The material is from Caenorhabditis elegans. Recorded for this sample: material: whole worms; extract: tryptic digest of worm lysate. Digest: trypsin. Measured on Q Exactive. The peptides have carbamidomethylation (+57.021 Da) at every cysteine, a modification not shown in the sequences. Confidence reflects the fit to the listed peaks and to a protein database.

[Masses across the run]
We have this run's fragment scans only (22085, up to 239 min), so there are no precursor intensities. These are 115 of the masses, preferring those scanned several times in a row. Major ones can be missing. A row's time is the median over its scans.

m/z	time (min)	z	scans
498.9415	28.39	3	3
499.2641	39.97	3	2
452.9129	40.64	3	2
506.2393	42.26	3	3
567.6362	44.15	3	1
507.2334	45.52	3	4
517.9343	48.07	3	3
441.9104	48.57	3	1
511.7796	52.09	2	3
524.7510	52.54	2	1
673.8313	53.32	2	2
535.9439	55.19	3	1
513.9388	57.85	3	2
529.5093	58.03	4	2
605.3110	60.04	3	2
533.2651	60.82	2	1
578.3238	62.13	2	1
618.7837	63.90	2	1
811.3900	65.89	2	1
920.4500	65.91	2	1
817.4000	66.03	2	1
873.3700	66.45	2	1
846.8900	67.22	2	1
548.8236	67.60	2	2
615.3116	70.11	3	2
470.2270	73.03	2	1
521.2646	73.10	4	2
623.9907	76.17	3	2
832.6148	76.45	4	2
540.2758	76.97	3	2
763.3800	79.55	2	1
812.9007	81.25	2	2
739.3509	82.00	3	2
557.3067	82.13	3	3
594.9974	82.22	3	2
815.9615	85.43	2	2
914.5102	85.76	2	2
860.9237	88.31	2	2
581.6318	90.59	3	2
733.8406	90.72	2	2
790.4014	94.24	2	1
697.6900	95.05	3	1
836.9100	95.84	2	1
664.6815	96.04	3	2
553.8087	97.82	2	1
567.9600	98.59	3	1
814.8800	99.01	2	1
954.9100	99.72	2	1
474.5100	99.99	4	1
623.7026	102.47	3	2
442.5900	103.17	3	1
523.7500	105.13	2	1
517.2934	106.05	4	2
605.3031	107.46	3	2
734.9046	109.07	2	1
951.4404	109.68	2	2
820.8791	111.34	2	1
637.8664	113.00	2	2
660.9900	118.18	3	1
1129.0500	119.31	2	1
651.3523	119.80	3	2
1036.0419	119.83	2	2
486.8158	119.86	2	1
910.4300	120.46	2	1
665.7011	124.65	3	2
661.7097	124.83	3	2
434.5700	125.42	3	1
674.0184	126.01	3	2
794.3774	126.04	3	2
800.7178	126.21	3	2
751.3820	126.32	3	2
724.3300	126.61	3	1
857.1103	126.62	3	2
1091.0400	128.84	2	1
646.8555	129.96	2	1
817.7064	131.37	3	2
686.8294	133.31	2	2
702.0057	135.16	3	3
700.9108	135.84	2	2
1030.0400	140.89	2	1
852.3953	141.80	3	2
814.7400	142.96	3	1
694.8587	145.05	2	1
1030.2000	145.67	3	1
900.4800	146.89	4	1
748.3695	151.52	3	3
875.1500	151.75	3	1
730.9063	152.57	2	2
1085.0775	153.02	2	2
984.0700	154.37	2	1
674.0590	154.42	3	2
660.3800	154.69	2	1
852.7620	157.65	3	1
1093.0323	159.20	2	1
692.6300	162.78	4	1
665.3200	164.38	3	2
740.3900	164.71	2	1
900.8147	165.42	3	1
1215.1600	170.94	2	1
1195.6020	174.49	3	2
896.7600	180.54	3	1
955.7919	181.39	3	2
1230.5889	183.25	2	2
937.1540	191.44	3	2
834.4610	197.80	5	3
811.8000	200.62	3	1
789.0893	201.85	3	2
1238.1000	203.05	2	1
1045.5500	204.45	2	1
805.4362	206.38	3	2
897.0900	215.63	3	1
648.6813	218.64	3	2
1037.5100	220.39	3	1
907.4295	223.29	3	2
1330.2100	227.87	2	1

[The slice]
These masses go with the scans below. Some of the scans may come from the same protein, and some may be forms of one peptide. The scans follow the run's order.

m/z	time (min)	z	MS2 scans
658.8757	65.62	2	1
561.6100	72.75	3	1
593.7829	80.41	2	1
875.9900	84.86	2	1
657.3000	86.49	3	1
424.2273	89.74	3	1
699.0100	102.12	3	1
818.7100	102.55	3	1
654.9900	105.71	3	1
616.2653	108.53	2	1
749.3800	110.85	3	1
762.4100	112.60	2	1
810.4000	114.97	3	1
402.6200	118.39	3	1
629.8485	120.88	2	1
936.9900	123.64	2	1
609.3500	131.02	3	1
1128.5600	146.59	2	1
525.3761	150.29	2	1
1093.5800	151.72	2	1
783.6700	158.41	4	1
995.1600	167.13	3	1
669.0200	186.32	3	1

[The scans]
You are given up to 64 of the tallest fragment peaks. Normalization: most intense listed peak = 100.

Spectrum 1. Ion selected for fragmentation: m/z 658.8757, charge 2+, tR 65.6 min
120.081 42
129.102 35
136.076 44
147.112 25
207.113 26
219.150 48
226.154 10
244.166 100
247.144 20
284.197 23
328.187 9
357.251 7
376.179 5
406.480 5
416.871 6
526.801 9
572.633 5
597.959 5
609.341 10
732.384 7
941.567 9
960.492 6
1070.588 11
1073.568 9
Assigned peaks: y2 = 244.166, a2 = 219.150, F immonium = 120.081, y1-H2O = 129.102, y1 = 147.112, b2 = 247.144, y9 = 1070.588, y2-H2O = 226.154, y10++ = 609.341, b9 = 1073.568, internal VEV = 328.187, y9-H2O++ = 526.801, y8 = 941.567, b6 = 732.384, y3 = 357.251, b8 = 960.492
Match: VFEEKVEVLPK 99%

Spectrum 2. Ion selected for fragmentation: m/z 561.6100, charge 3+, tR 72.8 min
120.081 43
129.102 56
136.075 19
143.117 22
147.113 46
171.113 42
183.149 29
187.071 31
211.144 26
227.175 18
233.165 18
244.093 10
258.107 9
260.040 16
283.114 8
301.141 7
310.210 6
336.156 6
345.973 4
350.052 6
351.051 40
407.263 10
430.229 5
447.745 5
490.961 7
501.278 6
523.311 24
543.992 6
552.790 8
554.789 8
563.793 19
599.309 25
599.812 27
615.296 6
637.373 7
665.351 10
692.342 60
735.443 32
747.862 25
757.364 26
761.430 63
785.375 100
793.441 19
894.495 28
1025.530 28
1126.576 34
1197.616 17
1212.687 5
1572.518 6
Assigned peaks: y14++ = 785.375, y12++ = 692.342, y1-H2O = 129.102, y1 = 147.113, F immonium = 120.081, b2 = 171.113, y9 = 1126.576, internal GE = 187.071, y7 = 894.495, y8 = 1025.530, y10++ M+1 = 599.812, y13-H2O++ = 747.862, y10++ = 599.309, a2 = 143.117, y6 = 793.441, y9++ = 563.793, y10 = 1197.616, y3 = 407.263, y5 = 665.351, internal GEG = 244.093, internal GEA = 258.107, y9-H2O++ = 554.789, y7++ = 447.745
Match: LGEGEATMTKEEFLK 90%

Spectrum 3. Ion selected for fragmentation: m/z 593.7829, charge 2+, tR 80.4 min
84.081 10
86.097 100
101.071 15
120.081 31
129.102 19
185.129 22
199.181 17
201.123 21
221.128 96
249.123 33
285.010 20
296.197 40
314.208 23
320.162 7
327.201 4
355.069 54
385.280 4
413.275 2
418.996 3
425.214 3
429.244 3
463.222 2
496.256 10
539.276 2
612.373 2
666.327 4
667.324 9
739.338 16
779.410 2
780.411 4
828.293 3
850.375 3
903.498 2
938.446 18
Assigned peaks: a2 = 221.128, b2 = 249.123, F immonium = 120.081, y1-H2O = 129.102, y9 = 938.446, y7 = 739.338, Q immonium = 101.071, K-NH3 immonium = 84.081, y4 = 496.256, b3 = 320.162, y8-NH3 = 850.375, y3 = 425.214
Match: TFAQGADAMFK 99%

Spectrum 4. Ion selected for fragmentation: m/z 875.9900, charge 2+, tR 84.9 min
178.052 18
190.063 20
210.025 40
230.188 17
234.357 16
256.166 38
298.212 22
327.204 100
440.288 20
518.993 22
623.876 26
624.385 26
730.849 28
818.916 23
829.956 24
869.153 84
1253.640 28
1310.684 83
Assigned peaks: b4 = 327.204, y12 = 1310.684, b3 = 256.166, b5 = 440.288
Match: LAAAIGQIGSRPAYSFK as its M+1 isotope 85%

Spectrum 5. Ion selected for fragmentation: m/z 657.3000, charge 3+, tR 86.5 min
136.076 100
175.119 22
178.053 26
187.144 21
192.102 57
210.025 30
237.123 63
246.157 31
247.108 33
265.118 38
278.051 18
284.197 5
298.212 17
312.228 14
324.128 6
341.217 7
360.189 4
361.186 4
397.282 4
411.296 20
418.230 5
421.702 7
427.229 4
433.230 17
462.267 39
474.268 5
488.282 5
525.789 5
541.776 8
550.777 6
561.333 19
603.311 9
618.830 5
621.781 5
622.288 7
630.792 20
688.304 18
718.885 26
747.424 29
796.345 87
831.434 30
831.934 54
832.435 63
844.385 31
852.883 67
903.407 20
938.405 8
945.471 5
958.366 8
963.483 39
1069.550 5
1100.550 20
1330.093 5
Assigned peaks: none
Match: unknown

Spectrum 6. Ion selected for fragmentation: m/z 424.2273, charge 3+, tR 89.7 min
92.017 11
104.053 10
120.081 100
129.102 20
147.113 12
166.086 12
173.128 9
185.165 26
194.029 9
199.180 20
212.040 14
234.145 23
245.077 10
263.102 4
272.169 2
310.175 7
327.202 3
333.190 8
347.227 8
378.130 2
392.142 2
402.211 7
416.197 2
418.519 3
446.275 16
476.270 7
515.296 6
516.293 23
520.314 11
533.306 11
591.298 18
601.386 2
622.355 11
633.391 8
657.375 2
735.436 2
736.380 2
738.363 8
Assigned peaks: F immonium = 120.081, y2 = 234.145, y1-H2O = 129.102, y5 = 591.298, b4 = 446.275, y1 = 147.113, b5 = 533.306, internal DE = 245.077, y6 = 738.363, b3 = 333.190, y3 = 347.227, y4 = 476.270, b5-H2O = 515.296, internal FD = 263.102, internal FDE = 392.142
Match: KGFLSFDEISK 99%

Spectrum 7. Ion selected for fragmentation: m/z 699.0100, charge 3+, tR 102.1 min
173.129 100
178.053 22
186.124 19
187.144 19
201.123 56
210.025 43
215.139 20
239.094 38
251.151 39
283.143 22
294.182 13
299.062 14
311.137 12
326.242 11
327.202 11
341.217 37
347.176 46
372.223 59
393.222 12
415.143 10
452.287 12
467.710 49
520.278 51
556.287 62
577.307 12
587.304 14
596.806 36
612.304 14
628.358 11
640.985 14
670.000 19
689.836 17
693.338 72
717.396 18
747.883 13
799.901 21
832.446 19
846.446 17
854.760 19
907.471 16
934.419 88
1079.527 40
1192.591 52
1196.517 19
Assigned peaks: y5 = 693.338, y4 = 556.287, y10 = 1192.591, y5++ = 347.176, y9 = 1079.527, y10++ = 596.806, y12++ = 717.396, y14++ = 846.446, y7 = 907.471, y16+++ = 640.985, y3 = 393.222
Match: SSNDEELKLGDTLHYFAR 90%

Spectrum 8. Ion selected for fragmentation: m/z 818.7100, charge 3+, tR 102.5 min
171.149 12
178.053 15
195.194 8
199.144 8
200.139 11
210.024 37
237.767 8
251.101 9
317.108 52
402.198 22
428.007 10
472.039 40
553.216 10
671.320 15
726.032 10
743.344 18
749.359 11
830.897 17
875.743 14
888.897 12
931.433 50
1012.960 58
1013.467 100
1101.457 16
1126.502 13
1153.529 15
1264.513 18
Assigned peaks: y17++ M+1 = 1013.467, y17++ = 1012.960, b3 = 317.108, y16++ = 931.433, y14++ = 830.897, y11++ = 671.320, y7 = 749.359
Match: SDNIYSNYGVCLYRPDSAMTK 90%

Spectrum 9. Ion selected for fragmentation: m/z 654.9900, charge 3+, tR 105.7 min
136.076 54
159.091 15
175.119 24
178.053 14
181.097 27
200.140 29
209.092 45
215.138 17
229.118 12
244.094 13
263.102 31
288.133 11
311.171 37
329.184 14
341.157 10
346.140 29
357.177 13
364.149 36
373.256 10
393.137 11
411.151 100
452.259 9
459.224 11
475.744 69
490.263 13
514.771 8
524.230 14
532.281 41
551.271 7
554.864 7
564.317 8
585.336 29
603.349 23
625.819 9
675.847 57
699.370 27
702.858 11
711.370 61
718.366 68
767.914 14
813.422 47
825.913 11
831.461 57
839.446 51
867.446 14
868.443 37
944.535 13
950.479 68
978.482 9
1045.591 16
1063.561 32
Assigned peaks: b4-H2O = 411.151, y8++ = 475.744, y8 = 950.479, y12++ = 711.370, y11++ = 675.847, y7 = 813.422, b2-H2O = 209.092, y9++ = 532.281, y9 = 1063.561, y5 = 585.336, y6 = 699.370, y1 = 175.119, W immonium = 159.091, b5-H2O = 524.230, y13++ = 767.914, internal DL = 229.118, y12-NH3++ = 702.858, internal TW = 288.133, y3 = 373.256, internal WIHN = 551.271
Match: EPSDLATWIHNNPDVVR 99%
Apparently also in the isolation window: FDTLIDLSQQK/2 at m/z 654.35, with b2 = 263.102, b3 = 364.149, y4 = 490.263, y5 = 603.349, y7 = 831.461, y8 = 944.535, y9 = 1045.591

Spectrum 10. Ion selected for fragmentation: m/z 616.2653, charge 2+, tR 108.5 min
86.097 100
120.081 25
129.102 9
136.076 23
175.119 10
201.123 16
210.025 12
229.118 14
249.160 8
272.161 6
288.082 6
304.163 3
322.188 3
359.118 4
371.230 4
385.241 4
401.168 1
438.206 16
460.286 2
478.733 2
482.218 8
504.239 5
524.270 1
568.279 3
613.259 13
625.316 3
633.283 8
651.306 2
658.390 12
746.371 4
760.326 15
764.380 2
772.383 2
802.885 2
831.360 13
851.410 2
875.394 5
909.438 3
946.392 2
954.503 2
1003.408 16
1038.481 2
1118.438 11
Assigned peaks: L/I immonium = 86.097, F immonium = 120.081, y8 = 1003.408, a2 = 201.123, y5 = 760.326, b2 = 229.118, y6 = 831.360, y4 = 613.259, y9 = 1118.438, y1 = 175.119, y3 = 482.218, internal DGD = 288.082, internal DGDA = 359.118, y2 = 322.188, y7 = 946.392, b4 = 401.168
Match: IDGDAFMCFR 99%

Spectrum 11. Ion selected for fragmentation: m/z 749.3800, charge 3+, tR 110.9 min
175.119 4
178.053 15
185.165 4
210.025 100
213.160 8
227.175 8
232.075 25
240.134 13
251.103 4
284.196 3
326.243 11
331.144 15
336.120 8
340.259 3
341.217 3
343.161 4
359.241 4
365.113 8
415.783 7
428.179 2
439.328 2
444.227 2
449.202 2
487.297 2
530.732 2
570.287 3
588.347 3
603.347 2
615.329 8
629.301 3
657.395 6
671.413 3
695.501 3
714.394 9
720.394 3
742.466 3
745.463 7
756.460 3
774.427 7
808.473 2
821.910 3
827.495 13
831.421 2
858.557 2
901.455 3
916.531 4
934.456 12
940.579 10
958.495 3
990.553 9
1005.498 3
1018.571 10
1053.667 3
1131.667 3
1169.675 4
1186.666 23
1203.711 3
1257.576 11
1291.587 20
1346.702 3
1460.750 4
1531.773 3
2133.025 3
Assigned peaks: b2 = 232.075, y10 = 1186.666, b3 = 331.144, y7 = 827.495, y6 = 714.394, y8 = 990.553, y5 = 615.329, y12 = 1460.750, y11 = 1346.702, internal VLA = 284.196, y16++ = 901.455, y14-NH3++ = 821.910, y13 = 1531.773, b4 = 444.227
Match: ACVLAAQANCPVYIVHVMTK as its M+1 isotope 70%; alternatively ACVLAAQ(+0.98)ANCPVYIVHVMTK 25%
Deamidation and a 13C precursor both add about 1 Da.

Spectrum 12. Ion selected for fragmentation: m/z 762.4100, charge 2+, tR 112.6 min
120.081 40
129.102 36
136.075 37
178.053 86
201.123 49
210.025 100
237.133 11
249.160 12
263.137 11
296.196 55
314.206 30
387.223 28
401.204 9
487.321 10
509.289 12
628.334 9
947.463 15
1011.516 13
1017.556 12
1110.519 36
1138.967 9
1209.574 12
Assigned peaks: b3-H2O = 296.196, b2 = 201.123, Y immonium = 136.075, y9 = 1110.519, y1-H2O = 129.102, b3 = 314.206, y8 = 947.463, y4 = 487.321
Match: LSIVYDTEDNLIK as its M+1 isotope 90%

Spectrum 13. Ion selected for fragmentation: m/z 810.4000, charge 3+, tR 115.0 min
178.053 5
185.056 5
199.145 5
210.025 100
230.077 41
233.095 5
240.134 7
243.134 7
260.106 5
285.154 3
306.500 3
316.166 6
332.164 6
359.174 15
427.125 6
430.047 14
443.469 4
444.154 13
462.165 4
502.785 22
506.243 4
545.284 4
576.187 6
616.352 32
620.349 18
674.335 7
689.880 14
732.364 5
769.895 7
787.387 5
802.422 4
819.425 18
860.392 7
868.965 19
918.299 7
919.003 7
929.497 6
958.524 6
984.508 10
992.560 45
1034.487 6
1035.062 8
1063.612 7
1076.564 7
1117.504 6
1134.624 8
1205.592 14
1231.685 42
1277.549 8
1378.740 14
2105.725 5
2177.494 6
Assigned peaks: y8 = 992.560, y11 = 1231.685, b2 = 230.077, y11++ = 616.352, y15++ = 868.965, y14++ = 819.425, internal VVC = 359.174, y12 = 1378.740, y12++ = 689.880, b4-H2O = 444.154, b11-NH3 = 1277.549, y10 = 1134.624, y9 = 1063.612, y13++ = 769.895, internal PAA = 240.134, internal TMV = 332.164, internal FPA = 316.166, b5-NH3 = 576.187, internal VV = 199.145, internal VC = 260.106, internal MT = 233.095, b4 = 462.165, internal VVCF = 506.243
Match: DNMTMVVVCFPAAPEVNIHRK as its M+1 isotope 99%

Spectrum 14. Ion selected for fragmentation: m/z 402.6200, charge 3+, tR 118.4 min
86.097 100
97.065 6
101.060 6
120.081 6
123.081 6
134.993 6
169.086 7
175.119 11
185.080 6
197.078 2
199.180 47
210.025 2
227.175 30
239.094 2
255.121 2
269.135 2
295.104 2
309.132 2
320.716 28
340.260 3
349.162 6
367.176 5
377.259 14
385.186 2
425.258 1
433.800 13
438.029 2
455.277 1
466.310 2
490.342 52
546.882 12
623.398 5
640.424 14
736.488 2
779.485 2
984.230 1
Assigned peaks: L/I immonium = 86.097, y8++ = 490.342, a2 = 199.180, b2 = 227.175, y5++ = 320.716, y5 = 640.424, y6++ = 377.259, y7++ = 433.800, y9++ = 546.882, y1 = 175.119, y5-NH3 = 623.398, b3 = 340.260, internal PVIR = 466.310, y6-NH3 = 736.488
Match: IILLLPVIRR 99%

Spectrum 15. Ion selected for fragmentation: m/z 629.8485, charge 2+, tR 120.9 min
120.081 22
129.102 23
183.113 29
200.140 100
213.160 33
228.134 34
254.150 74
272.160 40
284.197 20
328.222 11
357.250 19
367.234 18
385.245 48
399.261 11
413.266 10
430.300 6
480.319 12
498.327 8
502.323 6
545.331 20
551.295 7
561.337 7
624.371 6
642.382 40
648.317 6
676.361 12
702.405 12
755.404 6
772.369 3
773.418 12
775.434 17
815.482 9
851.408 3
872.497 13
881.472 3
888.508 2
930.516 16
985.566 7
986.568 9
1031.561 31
Assigned peaks: a2 = 200.140, b2 = 228.134, y9 = 1031.561, y1-H2O = 129.102, y8 = 930.516, y6 = 702.405, y7 = 815.482, y4 = 502.323
Match: NLTDLAELEIK 99%

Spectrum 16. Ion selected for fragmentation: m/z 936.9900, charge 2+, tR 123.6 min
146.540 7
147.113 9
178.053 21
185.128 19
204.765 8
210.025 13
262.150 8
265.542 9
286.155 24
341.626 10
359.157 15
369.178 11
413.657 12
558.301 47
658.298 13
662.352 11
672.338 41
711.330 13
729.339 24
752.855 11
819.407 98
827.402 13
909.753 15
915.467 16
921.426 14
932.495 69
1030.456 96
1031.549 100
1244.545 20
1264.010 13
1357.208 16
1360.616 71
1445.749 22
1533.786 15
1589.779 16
Assigned peaks: y9 = 1031.549, y7 = 819.407, y8 = 932.495, y5 = 558.301, y6 = 672.338, b8 = 729.339, y13 = 1445.749, b2 = 185.128, y15 = 1589.779, y8-NH3 = 915.467, internal VGSD = 359.157, b8-H2O = 711.330
Match: IAVGSDADIVIFNPNATR 99%

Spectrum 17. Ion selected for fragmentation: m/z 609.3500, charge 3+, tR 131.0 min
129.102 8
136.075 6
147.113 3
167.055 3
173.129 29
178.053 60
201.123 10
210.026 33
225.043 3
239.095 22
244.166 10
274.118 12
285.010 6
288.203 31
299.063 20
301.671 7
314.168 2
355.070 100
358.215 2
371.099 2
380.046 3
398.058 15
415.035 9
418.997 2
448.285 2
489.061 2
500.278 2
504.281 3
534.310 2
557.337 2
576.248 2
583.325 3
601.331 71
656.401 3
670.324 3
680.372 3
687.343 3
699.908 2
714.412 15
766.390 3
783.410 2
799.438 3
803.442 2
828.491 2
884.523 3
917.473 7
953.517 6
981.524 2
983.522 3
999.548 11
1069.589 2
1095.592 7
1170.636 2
Assigned peaks: y5 = 601.331, y2 = 288.203, a2 = 173.129, y6 = 714.412, b10 = 999.548, b2 = 201.123, b11-NH3 = 1095.592, y8 = 884.523, y4 = 504.281, b6 = 656.401, y5-H2O = 583.325, y11 = 1170.636, b10++ = 500.278, b8 = 828.491, b5 = 557.337, b10-H2O = 981.524, y10 = 1069.589
Match: SILDKVTANGLLPTDLR 99%

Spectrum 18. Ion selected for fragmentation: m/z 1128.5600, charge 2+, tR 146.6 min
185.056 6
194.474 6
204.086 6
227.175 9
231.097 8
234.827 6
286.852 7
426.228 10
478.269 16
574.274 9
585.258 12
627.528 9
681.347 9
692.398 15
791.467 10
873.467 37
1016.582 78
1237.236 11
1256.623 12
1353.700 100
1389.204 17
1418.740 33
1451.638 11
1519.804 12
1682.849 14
Assigned peaks: y9 = 1016.582, y12 = 1418.740, y4 = 478.269, y6 = 692.398, y14 = 1682.849, y13 = 1519.804, y7 = 791.467, b5 = 574.274, internal ET = 231.097
Match: LETTEYTCELPQVTISLMK 90%

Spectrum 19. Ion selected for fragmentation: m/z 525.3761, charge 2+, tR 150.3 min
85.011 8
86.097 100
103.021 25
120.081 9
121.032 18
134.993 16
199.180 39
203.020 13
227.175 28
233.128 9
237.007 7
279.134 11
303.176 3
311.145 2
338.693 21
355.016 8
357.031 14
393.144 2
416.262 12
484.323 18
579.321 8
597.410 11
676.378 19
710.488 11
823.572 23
Assigned peaks: L/I immonium = 86.097, a2 = 199.180, b2 = 227.175, y7 = 823.572, y4 = 484.323, y5 = 597.410, y6 = 710.488
Match: IILLLPVIR 99%

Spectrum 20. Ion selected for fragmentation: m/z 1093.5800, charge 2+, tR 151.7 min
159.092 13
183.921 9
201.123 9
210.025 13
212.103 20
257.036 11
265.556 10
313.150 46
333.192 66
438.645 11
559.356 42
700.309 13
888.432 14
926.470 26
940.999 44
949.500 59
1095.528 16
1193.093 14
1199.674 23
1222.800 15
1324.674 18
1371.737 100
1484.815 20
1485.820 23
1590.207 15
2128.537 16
Assigned peaks: y12 = 1371.737, y2 = 333.192, y17++ = 949.500, internal TPN = 313.150, y17-NH3++ = 940.999, y4 = 559.356, y10 = 1199.674, y13 M+1 = 1485.820, internal PN = 212.103, y13 = 1484.815, W immonium = 159.092, internal VT = 201.123
Match: SVTPNTTIGDLNNDAILIWK as its M+1 isotope 90%

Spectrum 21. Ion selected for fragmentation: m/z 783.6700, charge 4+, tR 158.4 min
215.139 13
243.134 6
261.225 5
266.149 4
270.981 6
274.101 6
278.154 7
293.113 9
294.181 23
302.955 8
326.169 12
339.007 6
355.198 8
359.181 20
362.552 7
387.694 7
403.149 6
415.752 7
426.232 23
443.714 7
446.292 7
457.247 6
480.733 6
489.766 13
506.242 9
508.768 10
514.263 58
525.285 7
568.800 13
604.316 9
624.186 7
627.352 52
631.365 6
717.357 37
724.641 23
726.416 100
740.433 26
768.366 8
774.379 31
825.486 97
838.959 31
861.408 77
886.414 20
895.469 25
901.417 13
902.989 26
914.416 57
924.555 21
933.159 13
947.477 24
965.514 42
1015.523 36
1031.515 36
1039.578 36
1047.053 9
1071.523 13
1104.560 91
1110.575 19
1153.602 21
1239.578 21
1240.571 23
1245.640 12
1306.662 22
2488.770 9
Assigned peaks: none
Match: unknown

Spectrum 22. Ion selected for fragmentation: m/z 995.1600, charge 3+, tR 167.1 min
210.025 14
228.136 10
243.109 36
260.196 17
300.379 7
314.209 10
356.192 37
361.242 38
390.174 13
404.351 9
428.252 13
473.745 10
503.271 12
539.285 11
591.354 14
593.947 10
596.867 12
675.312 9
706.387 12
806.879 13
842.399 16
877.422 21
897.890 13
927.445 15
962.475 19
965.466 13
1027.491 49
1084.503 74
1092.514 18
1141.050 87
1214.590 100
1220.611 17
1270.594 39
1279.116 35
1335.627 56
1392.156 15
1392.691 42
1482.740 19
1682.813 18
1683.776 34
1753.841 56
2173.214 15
Assigned peaks: y21++ = 1214.590, y20++ = 1141.050, y19++ = 1084.503, y23++ = 1335.627, y15 = 1753.841, y3 = 361.242, internal INQ = 356.192, internal NQ = 243.109, y15++ = 877.422, y12 = 1482.740, y17++ = 962.475, y14 = 1682.813, y9 = 1092.514, y2 = 260.196, y10 = 1220.611, y24++ = 1392.156, y5 = 591.354, b4 = 428.252, y6 = 706.387, b5-NH3 = 539.285, b3 = 314.209, internal IN = 228.136
Match: TVINQFLDEAVAAEDFKQEEDMVTLK 99%

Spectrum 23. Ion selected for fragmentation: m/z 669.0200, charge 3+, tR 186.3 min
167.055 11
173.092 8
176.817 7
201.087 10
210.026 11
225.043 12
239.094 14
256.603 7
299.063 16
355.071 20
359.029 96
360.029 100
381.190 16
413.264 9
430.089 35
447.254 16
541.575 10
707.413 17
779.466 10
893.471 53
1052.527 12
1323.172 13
Assigned peaks: y8 = 893.471, y6 = 707.413, y4 = 447.254, b2 = 201.087, a2 = 173.092
Match: AELDKIAEEIGEFLTAQK 60%

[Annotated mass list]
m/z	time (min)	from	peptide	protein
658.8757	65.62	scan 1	VFEEKVEVLPK	DUF19 domain-containing protein (O17893)
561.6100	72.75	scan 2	LGEGEATMTKEEFLK	snx-6
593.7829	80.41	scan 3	TFAQGADAMFK	snx-6
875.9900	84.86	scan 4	LAAAIGQIGSRPAYSFK as its M+1 isotope	-
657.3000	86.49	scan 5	unknown	-
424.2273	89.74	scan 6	KGFLSFDEISK	ppm-1.A
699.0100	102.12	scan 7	SSNDEELKLGDTLHYFAR	snx-6
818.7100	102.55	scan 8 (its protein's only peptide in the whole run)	SDNIYSNYGVCLYRPDSAMTK	clec-66 (rests on one peptide)
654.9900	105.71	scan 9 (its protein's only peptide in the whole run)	EPSDLATWIHNNPDVVR	ANK_REP_REGION domain-containing protein (Q22015) (rests on one peptide)
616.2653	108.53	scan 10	IDGDAFMCFR	DUF19 domain-containing protein (O17893)
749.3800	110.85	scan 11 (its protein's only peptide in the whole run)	ACVLAAQANCPVYIVHVMTK as its M+1 isotope (uncertain)	dhp-1 (rests on one peptide)
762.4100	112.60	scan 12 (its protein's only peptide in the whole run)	LSIVYDTEDNLIK as its M+1 isotope	acin-1 (rests on one peptide)
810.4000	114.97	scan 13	DNMTMVVVCFPAAPEVNIHRK as its M+1 isotope	ppm-1.A
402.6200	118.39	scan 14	IILLLPVIRR	sup-36
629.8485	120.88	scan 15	NLTDLAELEIK	snx-6
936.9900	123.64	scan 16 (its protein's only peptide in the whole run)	IAVGSDADIVIFNPNATR	dhp-1 (rests on one peptide)
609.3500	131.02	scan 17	SILDKVTANGLLPTDLR	ppm-1.A
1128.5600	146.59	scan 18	LETTEYTCELPQVTISLMK	DUF19 domain-containing protein (O17893)
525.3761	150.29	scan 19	IILLLPVIR	sup-36
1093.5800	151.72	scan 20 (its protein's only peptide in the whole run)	SVTPNTTIGDLNNDAILIWK as its M+1 isotope	ddi-1 (rests on one peptide)
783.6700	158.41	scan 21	unknown	-
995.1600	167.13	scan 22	TVINQFLDEAVAAEDFKQEEDMVTLK	ppm-1.A
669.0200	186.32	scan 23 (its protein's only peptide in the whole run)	AELDKIAEEIGEFLTAQK (uncertain)	lam-1, if the peptide is right (rests on one peptide)

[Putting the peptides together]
- Scans 1, 10 and 18: 3 peptides of DUF19 domain-containing protein (CELE_F55B11.3, O17893). These scans cover residues 86-104, 113-122 and 139-149 of its 231 residues.
- Scans 2, 3, 7 and 15: 4 peptides of PX domain-containing protein (snx-6, D9PTP5). These scans cover residues 181-195, 338-348, 356-373 and 448-458 of its 478 residues.
- Scans 6, 13, 17 and 22: 4 peptides of Protein phosphatase ppm-1.A (ppm-1.A, Q19775). These scans cover residues 198-208, 372-392 and 404-446 of its 468 residues.
- Scans 11 and 16: 2 peptides of Dihydropyrimidinase 1 (dhp-1, Q21773). These scans cover residues 230-249 and 392-409 of its 489 residues.
- Scans 14 and 19: 2 peptides of SUPpressor (sup-36, Q94207). These scans cover residues 24-33 of its 169 residues.